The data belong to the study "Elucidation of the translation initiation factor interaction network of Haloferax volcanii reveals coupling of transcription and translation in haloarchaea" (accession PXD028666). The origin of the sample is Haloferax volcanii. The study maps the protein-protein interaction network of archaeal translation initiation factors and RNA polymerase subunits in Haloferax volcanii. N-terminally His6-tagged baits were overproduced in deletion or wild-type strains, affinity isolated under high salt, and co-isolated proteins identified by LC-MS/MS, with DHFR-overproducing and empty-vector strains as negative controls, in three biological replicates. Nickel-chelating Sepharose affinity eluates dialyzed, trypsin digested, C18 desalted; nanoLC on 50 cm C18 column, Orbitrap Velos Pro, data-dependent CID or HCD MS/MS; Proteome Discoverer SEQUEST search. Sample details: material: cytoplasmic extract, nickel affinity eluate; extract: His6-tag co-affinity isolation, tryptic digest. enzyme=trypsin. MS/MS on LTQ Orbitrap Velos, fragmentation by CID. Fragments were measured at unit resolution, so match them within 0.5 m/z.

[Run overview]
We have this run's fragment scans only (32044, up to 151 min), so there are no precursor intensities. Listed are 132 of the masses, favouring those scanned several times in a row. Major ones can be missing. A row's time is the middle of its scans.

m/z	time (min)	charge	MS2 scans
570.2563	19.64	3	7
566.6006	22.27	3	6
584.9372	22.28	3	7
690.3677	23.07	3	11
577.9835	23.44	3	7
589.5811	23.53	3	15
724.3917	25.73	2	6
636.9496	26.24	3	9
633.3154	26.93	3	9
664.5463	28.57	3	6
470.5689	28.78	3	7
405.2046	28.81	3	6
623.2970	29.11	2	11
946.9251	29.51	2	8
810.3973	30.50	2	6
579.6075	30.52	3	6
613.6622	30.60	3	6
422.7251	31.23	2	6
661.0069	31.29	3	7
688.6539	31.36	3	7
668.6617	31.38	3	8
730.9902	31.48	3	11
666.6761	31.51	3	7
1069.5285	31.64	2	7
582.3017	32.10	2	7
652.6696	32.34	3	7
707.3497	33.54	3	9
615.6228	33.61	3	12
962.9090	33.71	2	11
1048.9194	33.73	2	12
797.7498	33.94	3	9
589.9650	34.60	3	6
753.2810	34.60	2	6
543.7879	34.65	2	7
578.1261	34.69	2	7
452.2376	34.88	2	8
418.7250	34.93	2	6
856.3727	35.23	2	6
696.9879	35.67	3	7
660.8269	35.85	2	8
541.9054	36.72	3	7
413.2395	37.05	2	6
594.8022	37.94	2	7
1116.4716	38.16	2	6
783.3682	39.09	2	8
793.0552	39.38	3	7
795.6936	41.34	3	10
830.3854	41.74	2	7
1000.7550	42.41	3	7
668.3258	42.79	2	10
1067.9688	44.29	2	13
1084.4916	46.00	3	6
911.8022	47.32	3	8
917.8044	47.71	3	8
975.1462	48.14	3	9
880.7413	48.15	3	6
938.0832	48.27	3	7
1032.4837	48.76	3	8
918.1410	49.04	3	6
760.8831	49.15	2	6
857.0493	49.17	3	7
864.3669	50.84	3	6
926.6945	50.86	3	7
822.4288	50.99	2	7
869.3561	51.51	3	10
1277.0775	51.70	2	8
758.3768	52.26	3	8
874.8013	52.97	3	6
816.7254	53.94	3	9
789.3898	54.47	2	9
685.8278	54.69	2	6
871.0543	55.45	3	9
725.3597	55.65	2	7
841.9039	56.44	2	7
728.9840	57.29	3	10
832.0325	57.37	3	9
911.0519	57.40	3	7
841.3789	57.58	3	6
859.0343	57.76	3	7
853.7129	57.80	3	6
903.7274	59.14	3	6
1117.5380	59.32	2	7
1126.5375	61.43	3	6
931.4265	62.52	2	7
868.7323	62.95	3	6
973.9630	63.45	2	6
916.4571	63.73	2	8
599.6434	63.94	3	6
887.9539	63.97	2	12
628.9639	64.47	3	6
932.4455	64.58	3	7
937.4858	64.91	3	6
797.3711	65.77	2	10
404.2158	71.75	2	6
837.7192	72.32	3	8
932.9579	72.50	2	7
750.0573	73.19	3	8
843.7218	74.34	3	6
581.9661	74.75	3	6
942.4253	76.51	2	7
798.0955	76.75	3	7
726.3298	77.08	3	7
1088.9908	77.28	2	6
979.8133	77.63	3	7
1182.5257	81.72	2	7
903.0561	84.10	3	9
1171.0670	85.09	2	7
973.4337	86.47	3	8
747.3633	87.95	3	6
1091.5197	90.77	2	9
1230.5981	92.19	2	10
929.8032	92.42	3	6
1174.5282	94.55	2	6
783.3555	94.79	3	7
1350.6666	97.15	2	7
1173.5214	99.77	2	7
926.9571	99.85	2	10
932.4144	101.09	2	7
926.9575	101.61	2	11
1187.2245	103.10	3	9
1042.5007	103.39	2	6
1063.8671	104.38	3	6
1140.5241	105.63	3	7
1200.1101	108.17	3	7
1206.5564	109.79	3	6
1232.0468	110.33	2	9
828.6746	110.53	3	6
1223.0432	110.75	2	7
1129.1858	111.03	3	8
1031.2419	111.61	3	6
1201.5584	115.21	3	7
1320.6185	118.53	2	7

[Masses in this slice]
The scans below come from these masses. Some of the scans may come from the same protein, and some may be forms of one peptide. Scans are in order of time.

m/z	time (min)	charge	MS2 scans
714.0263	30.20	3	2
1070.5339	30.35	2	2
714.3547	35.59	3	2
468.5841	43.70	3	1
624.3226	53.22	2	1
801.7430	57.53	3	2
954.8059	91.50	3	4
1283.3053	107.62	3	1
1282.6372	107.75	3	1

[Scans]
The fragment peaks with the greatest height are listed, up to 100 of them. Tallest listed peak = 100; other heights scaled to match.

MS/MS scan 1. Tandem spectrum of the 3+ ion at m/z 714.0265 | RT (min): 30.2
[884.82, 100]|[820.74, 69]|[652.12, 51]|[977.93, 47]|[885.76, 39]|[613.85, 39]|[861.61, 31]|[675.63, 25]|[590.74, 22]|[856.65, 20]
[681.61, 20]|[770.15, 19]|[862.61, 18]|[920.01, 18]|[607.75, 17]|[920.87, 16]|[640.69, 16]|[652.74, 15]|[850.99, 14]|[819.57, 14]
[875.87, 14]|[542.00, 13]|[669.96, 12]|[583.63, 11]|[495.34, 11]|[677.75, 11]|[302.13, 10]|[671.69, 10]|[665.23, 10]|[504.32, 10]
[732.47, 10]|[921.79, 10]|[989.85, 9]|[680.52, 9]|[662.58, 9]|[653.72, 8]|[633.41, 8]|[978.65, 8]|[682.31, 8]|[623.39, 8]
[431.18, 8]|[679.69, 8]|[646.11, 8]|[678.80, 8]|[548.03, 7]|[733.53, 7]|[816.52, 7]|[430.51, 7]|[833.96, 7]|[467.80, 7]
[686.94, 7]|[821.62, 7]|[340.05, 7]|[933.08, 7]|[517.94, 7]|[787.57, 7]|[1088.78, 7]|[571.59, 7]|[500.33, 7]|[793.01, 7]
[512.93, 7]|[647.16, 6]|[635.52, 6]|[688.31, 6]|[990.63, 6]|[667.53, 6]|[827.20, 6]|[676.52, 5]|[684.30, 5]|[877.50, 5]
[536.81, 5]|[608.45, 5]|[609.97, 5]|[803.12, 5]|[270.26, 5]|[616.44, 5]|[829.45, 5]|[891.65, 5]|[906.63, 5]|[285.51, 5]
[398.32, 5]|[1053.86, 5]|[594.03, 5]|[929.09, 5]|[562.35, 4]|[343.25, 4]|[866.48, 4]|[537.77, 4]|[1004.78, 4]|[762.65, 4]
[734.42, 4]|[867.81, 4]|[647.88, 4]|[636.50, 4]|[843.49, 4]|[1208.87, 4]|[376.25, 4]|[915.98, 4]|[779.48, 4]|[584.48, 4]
Annotated peaks: 504.32 [y(4)], 633.41 [y(5)], 732.47 [y(6)], 861.61 [y(7)], 495.34 [y(8)(2+)], 677.75 [y(11)(2+)], 770.15 [y(13)(2+)], 820.74 [y(14)(2+)], 884.82 [y(16)(2+)], 920.01 [y(17)(2+)], 977.93 [y(18)(2+)], 652.12 [y(18)(3+)], 302.13 [b(3)], 640.69 [b(13)(2+)], 933.08 [b(18)(2+)], 862.61 [y(7)+i]
Ranked matches:
  DADAGATNAKHVKEVEEVTR - 0.99
From: Arginase (rocF, D4GZ04)

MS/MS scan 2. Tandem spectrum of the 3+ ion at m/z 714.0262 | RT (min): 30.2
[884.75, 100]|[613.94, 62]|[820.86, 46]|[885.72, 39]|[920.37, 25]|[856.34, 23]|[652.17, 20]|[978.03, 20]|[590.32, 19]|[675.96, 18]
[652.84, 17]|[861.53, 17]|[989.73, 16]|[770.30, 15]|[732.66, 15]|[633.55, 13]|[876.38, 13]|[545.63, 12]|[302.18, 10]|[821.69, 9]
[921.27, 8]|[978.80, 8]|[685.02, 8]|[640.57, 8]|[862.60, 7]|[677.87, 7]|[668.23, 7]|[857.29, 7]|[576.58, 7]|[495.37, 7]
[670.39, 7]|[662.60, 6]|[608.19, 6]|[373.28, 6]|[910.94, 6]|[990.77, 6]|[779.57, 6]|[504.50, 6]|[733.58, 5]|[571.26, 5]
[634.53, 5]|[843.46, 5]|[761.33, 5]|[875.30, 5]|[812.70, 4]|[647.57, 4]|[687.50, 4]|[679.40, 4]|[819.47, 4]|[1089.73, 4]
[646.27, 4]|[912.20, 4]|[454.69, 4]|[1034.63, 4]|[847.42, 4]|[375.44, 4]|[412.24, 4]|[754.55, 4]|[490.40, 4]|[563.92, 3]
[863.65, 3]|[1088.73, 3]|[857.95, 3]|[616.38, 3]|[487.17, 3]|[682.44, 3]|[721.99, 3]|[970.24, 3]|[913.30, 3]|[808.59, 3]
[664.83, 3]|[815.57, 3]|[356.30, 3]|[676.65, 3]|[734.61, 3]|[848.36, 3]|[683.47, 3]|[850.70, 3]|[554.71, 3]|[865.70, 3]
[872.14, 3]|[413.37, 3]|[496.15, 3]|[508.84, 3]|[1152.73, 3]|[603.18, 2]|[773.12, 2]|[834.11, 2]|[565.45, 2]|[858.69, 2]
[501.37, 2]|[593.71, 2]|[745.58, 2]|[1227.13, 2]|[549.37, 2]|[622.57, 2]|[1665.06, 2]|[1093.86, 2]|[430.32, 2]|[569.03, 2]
Same precursor as scan 1 and at about the same time. Recurring here: scan 1's y(5), y(6), y(7), y(13)(2+), y(14)(2+), y(16)(2+), y(17)(2+) and y(18)(3+).
Annotated peaks: 375.44 [y(3)], 504.50 [y(4)], 633.55 [y(5)], 732.66 [y(6)], 861.53 [y(7)], 989.73 [y(8)], 1088.73 [y(9)], 770.30 [y(13)(2+)], 820.86 [y(14)(2+)], 856.34 [y(15)(2+)], 884.75 [y(16)(2+)], 590.32 [y(16)(3+)], 920.37 [y(17)(2+)], 652.17 [y(18)(3+)], 675.96 [y(19)(3+)], 302.18 [b(3)], 373.28 [b(4)], 430.32 [b(5)], 501.37 [b(6)], 576.58 [b(12)(2+)], 640.57 [b(13)(2+)], 754.55 [b(15)(2+)], 634.53 [y(5)+i], 733.58 [y(6)+i], 862.60 [y(7)+i], 990.77 [y(8)+i]
Ranked matches:
  DADAGATNAKHVKEVEEVTR - 0.99
From: Arginase (rocF, D4GZ04)

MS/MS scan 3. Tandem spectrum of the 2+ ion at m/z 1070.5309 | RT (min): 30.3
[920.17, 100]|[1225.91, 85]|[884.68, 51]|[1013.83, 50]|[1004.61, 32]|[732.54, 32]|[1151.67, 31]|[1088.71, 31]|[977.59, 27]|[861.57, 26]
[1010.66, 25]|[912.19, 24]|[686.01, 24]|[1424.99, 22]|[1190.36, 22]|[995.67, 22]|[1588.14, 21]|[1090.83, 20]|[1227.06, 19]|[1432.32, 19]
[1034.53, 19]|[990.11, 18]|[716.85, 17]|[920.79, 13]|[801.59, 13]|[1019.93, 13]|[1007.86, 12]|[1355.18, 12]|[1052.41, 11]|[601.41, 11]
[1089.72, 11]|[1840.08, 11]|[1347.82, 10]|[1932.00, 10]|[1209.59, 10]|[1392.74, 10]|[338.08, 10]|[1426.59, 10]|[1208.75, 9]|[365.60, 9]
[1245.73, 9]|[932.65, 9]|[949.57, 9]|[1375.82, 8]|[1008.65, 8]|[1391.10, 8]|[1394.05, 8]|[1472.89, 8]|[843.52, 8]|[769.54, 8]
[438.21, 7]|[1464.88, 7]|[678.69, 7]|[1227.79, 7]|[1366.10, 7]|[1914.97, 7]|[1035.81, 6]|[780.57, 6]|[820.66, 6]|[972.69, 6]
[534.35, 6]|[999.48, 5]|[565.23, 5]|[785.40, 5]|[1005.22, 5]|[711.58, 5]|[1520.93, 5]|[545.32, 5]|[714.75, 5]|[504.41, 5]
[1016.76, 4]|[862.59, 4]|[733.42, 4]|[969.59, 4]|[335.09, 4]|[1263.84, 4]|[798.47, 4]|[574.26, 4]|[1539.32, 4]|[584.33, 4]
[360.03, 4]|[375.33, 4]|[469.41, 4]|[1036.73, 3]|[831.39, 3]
The same neutral mass as scan 2, in a different charge state and at about the same time. Shared peaks include scan 2's y(3), y(4), y(6), y(7), y(9), y(14)(2+), y(16)(2+) and y(17)(2+).
Annotated peaks: 375.33 [y(3)], 504.41 [y(4)], 732.54 [y(6)], 861.57 [y(7)], 1088.71 [y(9)], 1225.91 [y(10)], 1424.99 [y(12)], 820.66 [y(14)(2+)], 884.68 [y(16)(2+)], 920.17 [y(17)(2+)], 977.59 [y(18)(2+)], 1151.67 [b(12)], 843.52 [y(7)-H2O], 972.69 [y(8)-NH3], 1208.75 [y(10)-NH3], 1520.93 [y(13)-H2O], 584.33 [b(7)-H2O], 769.54 [b(9)-H2O], 1034.53 [b(11)-H2O], 574.26 [a(7)], 733.42 [y(6)+i], 862.59 [y(7)+i], 1089.72 [y(9)+i], 1227.06 [y(10)+i]
Ranked matches:
  DADAGATNAKHVKEVEEVTR - 0.99
From: Arginase (rocF, D4GZ04)

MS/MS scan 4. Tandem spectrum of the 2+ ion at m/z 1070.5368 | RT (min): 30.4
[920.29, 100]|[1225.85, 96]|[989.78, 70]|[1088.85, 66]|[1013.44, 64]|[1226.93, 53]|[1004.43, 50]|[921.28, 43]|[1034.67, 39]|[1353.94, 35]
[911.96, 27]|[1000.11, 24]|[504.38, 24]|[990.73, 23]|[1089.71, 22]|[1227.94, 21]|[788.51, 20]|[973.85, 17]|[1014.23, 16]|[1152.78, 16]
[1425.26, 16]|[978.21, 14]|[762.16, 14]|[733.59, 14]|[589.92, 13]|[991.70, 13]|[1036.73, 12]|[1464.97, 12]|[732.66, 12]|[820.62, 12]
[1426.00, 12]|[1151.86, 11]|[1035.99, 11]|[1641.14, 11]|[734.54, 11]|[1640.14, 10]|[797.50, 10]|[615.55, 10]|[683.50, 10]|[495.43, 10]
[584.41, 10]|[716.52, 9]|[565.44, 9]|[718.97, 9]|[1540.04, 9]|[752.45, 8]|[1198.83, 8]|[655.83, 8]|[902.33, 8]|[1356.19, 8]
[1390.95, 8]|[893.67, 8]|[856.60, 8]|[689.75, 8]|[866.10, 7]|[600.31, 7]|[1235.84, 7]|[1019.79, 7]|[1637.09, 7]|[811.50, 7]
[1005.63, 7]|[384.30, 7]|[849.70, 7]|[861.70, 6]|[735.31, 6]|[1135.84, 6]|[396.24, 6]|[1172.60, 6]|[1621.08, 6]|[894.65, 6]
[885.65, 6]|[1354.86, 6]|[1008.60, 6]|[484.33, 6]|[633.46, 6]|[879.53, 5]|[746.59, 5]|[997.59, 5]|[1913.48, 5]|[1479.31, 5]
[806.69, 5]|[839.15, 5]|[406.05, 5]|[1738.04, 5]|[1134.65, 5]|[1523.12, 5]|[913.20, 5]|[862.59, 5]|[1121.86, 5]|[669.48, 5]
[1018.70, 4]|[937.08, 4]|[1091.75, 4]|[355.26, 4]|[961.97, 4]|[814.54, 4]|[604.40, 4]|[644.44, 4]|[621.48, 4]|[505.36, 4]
Same neutral mass as scan 1, at another charge and at about the same time. Recurring here: that scan's y(4), y(5), y(6), y(7), y(14)(2+) and y(17)(2+).
Annotated peaks: 504.38 [y(4)], 633.46 [y(5)], 732.66 [y(6)], 861.70 [y(7)], 989.78 [y(8)], 1088.85 [y(9)], 1225.85 [y(10)], 1353.94 [y(11)], 1640.14 [y(14)], 820.62 [y(14)(2+)], 920.29 [y(17)(2+)], 1013.44 [y(19)(2+)], 716.52 [b(8)], 1151.86 [b(12)], 1637.09 [b(16)], 615.55 [y(5)-H2O], 1004.43 [y(19)-H2O(2+)], 355.26 [b(4)-H2O], 584.41 [b(7)-H2O], 1034.67 [b(11)-H2O], 1134.65 [b(12)-NH3], 1390.95 [b(14)-H2O], 1738.04 [a(17)], 505.36 [y(4)+i], 862.59 [y(7)+i], 990.73 [y(8)+i], 1089.71 [y(9)+i], 1226.93 [y(10)+i], 1354.86 [y(11)+i], 1641.14 [y(14)+i]
Ranked matches:
  DADAGATNAKHVKEVEEVTR - 0.99
From: Arginase (rocF, D4GZ04)

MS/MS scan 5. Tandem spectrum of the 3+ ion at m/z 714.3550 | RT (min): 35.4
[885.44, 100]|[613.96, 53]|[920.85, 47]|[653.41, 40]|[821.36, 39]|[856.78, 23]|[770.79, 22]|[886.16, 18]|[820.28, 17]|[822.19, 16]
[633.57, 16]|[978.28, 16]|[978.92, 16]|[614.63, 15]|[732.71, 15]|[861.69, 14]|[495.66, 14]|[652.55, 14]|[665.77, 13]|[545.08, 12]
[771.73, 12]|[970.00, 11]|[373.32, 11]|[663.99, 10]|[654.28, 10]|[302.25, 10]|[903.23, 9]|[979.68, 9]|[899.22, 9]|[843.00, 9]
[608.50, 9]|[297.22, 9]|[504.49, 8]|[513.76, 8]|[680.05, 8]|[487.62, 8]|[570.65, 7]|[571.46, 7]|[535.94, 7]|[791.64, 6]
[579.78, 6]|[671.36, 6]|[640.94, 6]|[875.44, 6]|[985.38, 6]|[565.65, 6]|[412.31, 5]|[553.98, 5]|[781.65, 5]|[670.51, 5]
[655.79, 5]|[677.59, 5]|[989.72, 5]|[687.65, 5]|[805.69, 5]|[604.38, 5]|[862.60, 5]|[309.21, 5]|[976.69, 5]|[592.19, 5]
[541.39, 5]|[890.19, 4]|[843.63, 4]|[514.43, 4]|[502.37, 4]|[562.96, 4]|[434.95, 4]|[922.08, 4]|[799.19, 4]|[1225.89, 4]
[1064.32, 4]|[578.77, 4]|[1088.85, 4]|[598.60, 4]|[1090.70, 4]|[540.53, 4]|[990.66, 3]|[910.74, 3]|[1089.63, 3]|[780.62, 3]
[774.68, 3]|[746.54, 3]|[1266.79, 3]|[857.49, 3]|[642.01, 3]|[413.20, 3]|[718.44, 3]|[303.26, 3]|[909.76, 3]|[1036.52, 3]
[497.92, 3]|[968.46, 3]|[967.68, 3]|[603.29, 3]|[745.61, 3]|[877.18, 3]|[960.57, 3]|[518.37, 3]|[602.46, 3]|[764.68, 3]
Compared with scan 4, this peptide measures about 0.98 Da heavier. Shared peaks include scan 4's y(4), y(5), y(6), y(7), y(8), y(9) and y(10).
Annotated peaks: 504.49 [y(4)], 633.57 [y(5)], 732.71 [y(6)], 861.69 [y(7)], 989.72 [y(8)], 495.66 [y(8)(2+)], 1088.85 [y(9)], 545.08 [y(9)(2+)], 1225.89 [y(10)], 677.59 [y(11)(2+)], 770.79 [y(13)(2+)], 821.36 [y(14)(2+)], 856.78 [y(15)(2+)], 885.44 [y(16)(2+)], 920.85 [y(17)(2+)], 978.28 [y(18)(2+)], 652.55 [y(18)(3+)], 302.25 [b(3)], 373.32 [b(4)], 602.46 [b(7)], 843.63 [y(7)-H2O], 412.31 [b(5)-H2O], 862.60 [y(7)+i], 990.66 [y(8)+i]
Ranked matches:
  DADAGATN(deam)AKHVKEVEEVTR - 0.60
From: Arginase (rocF, D4GZ04), if the peptide is right

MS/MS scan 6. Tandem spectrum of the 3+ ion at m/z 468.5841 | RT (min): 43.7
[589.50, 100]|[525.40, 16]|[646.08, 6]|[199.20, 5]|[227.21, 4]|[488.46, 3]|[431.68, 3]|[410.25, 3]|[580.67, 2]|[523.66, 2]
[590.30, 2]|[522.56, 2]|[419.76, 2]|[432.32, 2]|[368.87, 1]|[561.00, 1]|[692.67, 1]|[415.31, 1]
Annotated peaks: 525.40 [y(9)(2+)], 589.50 [y(11)(2+)], 646.08 [y(12)(2+)], 227.21 [b(2)], 199.20 [a(2)]
Ranked matches:
  ILGAPTDYGANRR - 0.90
From: Arginase (rocF, D4GZ04)

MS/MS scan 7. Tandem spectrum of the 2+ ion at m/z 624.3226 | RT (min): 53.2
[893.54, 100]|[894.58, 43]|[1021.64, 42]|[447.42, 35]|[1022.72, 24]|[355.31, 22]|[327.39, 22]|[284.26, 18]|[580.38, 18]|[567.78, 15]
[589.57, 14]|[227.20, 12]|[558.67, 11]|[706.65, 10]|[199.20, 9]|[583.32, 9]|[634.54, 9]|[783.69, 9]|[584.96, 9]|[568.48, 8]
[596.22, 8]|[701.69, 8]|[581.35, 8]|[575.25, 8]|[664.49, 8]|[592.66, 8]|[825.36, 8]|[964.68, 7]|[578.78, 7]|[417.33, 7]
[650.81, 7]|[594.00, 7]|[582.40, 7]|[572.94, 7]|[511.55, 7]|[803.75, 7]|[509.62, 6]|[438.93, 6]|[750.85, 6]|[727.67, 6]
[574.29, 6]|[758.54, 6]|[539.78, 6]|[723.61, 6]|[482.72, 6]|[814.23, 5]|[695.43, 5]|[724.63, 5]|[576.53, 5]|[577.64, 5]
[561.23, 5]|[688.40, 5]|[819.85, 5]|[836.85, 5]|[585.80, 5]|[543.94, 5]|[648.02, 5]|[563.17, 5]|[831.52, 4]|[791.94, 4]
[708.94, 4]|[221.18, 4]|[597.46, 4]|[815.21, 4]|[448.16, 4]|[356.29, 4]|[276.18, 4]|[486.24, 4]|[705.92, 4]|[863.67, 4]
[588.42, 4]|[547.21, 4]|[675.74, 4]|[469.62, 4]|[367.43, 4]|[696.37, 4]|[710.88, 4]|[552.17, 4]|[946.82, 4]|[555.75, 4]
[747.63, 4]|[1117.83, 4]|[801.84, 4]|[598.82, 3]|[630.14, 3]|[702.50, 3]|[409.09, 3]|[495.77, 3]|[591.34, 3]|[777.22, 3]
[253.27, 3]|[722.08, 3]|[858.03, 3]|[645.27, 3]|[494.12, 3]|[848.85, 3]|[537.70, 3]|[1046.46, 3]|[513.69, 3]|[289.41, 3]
Compared with scan 6, the neutral mass is about 156.10 Da lighter. The peaks in common include scan 6's b(2). Moved by the same mass, divided by the ion's charge: that scan's y(9)(2+) to 447.42 (y(8)(2+) here), y(12)(2+) to 567.78 (y(11)(2+) here).
Annotated peaks: 417.33 [y(4)], 580.38 [y(5)], 695.43 [y(6)], 893.54 [y(8)], 447.42 [y(8)(2+)], 1021.64 [y(10)], 567.78 [y(11)(2+)], 227.20 [b(2)], 284.26 [b(3)], 355.31 [b(4)], 831.52 [b(8)], 199.20 [a(2)], 327.39 [a(4)], 356.29 [b(4)+i], 581.35 [y(5)+i], 894.58 [y(8)+i], 1022.72 [y(10)+i]
Ranked matches:
  ILGAPTDYGANR - 0.99
From: Arginase (rocF, D4GZ04)

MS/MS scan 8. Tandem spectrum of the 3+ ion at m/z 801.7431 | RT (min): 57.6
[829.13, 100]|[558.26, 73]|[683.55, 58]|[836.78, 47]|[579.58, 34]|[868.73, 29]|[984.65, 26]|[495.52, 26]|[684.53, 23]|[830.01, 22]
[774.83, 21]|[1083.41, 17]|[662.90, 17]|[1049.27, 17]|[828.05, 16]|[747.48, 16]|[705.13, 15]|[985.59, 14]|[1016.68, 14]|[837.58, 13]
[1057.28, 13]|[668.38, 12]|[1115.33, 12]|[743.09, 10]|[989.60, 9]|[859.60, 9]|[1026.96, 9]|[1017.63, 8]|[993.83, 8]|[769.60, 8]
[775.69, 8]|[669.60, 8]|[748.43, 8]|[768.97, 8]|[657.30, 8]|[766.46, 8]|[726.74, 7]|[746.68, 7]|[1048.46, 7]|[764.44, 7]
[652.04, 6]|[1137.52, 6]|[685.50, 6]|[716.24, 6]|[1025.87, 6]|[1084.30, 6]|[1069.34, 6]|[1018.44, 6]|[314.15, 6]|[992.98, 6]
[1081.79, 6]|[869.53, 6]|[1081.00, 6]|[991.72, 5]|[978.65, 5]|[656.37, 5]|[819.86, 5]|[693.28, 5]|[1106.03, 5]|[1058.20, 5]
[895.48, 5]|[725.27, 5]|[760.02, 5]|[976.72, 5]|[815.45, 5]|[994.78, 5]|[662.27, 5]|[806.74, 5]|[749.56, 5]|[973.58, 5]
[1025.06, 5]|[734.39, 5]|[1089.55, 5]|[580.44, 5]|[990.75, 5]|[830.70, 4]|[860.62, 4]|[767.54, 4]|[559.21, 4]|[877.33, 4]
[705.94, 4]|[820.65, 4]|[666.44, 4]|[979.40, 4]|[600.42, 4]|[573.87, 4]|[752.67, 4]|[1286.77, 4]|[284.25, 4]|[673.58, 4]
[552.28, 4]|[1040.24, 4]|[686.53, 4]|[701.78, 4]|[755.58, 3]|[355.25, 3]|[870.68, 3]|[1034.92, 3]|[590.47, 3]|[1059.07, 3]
Relative to scan 7, this peptide measures about 1155.58 Da heavier. The peaks in common include scan 7's b(3) and b(4). Shifted by that mass, divided by the ion's charge: scan 7's y(8)(2+) to 1025.06 (y(19)(2+) here).
Annotated peaks: 600.42 [y(6)], 747.48 [y(7)], 868.73 [y(16)(2+)], 579.58 [y(16)(3+)], 1025.06 [y(19)(2+)], 683.55 [y(19)(3+)], 284.25 [b(3)], 355.25 [b(4)], 668.38 [b(7)], 829.13 [b(16)(2+)], 1115.33 [b(22)(2+)], 859.60 [y(16)-H2O(2+)], 748.43 [y(7)+i]
Ranked matches:
  ILGAPTDYGANRRGVDM(ox)GPSAIR - 0.55
From: Arginase (rocF, D4GZ04), if the peptide is right

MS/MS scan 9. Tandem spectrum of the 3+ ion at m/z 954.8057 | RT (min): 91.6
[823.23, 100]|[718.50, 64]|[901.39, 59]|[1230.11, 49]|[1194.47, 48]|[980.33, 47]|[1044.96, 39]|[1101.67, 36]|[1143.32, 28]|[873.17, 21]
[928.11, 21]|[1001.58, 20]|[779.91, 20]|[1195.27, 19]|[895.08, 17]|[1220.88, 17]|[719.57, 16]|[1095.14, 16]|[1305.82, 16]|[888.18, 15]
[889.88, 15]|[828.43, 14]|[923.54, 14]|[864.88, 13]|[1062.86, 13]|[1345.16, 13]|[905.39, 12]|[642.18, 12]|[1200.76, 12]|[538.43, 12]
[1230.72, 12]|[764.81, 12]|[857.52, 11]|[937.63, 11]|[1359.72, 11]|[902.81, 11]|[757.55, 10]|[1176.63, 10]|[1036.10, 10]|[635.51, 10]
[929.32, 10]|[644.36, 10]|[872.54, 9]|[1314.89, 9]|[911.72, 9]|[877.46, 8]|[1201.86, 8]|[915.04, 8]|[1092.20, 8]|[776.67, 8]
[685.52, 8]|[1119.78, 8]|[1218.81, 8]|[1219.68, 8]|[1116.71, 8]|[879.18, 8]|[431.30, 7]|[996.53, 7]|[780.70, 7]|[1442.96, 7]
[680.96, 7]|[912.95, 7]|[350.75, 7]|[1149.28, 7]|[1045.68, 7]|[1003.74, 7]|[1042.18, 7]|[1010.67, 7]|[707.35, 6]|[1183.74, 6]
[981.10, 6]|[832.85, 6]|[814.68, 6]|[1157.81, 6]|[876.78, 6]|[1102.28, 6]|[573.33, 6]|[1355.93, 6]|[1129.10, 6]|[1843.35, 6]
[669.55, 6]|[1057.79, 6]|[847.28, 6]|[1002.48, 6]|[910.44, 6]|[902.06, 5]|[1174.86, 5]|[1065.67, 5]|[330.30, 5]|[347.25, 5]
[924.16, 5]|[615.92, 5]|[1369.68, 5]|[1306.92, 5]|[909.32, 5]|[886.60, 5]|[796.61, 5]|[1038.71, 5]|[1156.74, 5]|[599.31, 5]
Annotated peaks: 347.25 [y(3)], 718.50 [y(6)], 1001.58 [y(9)], 1116.71 [y(10)], 1359.72 [y(13)], 823.23 [y(16)(2+)], 872.54 [y(17)(2+)], 901.39 [y(18)(2+)], 980.33 [y(20)(2+)], 1044.96 [y(21)(2+)], 1194.47 [y(24)(2+)], 1314.89 [y(27)(2+)], 1119.78 [b(12)], 1218.81 [b(13)], 1305.82 [b(14)], 330.30 [y(3)-NH3], 1092.20 [y(22)-H2O(2+)], 1220.88 [y(25)-H2O(2+)], 757.55 [b(8)-H2O], 886.60 [b(9)-H2O], 1200.76 [b(13)-H2O], 644.36 [b(7)-H2O or b(14)-H2O(2+)], 719.57 [y(6)+i], 1002.48 [y(9)+i], 1201.86 [b(13)-H2O+i], 1306.92 [b(14)+i]
Ranked matches:
  YAGLAGELESAGVSPTDAGDLAVPHHATR - 0.99
From: Arginase (rocF, D4GZ04)

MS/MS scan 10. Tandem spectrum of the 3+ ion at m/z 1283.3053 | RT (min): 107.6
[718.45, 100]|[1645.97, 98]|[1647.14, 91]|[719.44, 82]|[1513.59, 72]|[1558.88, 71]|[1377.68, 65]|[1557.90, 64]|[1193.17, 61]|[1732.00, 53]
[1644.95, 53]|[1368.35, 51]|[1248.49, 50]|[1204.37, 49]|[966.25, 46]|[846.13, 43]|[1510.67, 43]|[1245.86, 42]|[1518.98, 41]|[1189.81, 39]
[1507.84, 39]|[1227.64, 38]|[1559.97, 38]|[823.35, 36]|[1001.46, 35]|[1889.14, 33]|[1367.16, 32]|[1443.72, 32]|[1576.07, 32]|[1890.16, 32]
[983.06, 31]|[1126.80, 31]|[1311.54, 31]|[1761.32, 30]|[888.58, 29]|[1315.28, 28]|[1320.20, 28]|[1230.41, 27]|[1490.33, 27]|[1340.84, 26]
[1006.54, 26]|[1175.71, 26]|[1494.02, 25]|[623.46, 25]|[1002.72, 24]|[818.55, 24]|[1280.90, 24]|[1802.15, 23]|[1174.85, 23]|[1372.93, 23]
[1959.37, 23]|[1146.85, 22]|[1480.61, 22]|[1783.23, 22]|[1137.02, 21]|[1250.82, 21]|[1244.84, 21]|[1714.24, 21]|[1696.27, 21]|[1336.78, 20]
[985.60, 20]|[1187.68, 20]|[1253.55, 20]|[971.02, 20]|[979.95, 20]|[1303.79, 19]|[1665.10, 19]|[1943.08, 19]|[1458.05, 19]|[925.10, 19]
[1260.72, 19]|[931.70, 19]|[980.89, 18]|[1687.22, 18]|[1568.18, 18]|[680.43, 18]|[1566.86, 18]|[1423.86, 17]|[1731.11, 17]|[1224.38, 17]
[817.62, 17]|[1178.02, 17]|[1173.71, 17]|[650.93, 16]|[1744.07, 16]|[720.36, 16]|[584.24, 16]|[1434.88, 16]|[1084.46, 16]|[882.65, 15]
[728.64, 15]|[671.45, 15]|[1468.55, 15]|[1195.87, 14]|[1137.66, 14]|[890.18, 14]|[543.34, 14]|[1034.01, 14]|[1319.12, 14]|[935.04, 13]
Annotated peaks: 718.45 [y(6)], 817.62 [y(7)], 888.58 [y(8)], 1173.71 [y(11)], 1244.84 [y(12)], 680.43 [y(13)(2+)], 1557.90 [y(15)], 1644.95 [y(16)], 1744.07 [y(17)], 1558.88 [y(15)+i]
Ranked matches:
  GVDMGPSAIRYAGLAGELESAGVSPTDAGDLAVPHHATR via the M+2 peak - 0.90
From: Arginase (rocF, D4GZ04)

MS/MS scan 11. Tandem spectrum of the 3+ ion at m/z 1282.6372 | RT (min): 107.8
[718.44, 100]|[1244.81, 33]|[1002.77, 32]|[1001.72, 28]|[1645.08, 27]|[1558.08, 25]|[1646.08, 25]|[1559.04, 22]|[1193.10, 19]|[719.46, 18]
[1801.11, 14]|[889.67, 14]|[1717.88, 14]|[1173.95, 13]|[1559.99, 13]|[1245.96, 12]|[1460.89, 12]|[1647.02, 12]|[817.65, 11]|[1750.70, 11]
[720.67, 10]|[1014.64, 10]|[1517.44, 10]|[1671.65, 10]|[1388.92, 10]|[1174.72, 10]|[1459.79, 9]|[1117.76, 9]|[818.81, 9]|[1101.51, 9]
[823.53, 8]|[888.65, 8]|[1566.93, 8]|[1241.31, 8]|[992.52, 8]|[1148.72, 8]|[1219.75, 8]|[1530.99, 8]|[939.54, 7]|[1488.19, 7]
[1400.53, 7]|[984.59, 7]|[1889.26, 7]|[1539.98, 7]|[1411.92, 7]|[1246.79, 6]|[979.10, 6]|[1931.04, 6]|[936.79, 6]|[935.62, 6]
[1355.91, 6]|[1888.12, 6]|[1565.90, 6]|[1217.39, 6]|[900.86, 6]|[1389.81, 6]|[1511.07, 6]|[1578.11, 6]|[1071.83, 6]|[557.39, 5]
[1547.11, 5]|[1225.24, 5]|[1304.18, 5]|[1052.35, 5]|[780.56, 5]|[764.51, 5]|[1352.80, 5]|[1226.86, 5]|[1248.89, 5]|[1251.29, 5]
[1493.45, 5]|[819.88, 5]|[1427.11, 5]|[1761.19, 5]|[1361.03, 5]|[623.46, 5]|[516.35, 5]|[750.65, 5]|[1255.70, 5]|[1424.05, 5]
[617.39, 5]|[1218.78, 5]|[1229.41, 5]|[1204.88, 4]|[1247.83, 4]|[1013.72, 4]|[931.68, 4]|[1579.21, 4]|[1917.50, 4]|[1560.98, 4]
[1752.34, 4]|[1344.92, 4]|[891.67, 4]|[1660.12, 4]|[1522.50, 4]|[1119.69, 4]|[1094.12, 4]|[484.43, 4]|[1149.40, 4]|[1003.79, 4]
Annotated peaks: 484.43 [y(4)], 718.44 [y(6)], 817.65 [y(7)], 888.65 [y(8)], 1001.72 [y(9)], 1173.95 [y(11)], 1244.81 [y(12)], 1460.89 [y(14)], 1645.08 [y(16)], 1801.11 [y(18)], 936.79 [y(19)(2+)], 1101.51 [y(22)(2+)], 557.39 [b(6)], 984.59 [b(10)], 1218.78 [b(12)], 1388.92 [b(14)], 1459.79 [b(15)], 1888.12 [b(19)], 1052.35 [b(22)(2+)], 1750.70 [b(36)(2+)], 1226.86 [y(12)-H2O], 1539.98 [y(15)-H2O], 1014.64 [b(21)-H2O(2+)], 1558.08 [y(15) or y(31)-NH3(2+)], 719.46 [y(6)+i], 1245.96 [y(12)+i], 1389.81 [b(14)+i], 1889.26 [b(19)+i]
Ranked matches:
  GVDMGPSAIRYAGLAGELESAGVSPTDAGDLAVPHHATR - 0.99
From: Arginase (rocF, D4GZ04)

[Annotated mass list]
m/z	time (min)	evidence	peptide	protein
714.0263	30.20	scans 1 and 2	DADAGATNAKHVKEVEEVTR	rocF
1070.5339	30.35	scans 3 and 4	DADAGATNAKHVKEVEEVTR	rocF
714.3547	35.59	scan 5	DADAGATN(deam)AKHVKEVEEVTR (uncertain)	rocF, if the peptide is right
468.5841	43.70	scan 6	ILGAPTDYGANRR	rocF
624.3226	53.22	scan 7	ILGAPTDYGANR	rocF
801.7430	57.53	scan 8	ILGAPTDYGANRRGVDM(ox)GPSAIR (uncertain)	rocF, if the peptide is right
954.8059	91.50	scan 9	YAGLAGELESAGVSPTDAGDLAVPHHATR	rocF
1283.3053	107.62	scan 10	GVDMGPSAIRYAGLAGELESAGVSPTDAGDLAVPHHATR via the M+2 peak	rocF
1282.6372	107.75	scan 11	GVDMGPSAIRYAGLAGELESAGVSPTDAGDLAVPHHATR	rocF

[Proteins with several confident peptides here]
- Scans 1, 2, 3, 4, 6, 7, 9, 10 and 11: 5 peptides of Arginase (rocF, D4GZ04). These scans cover residues 7-78 of its 299 residues. Scans 5 and 8 may belong here too.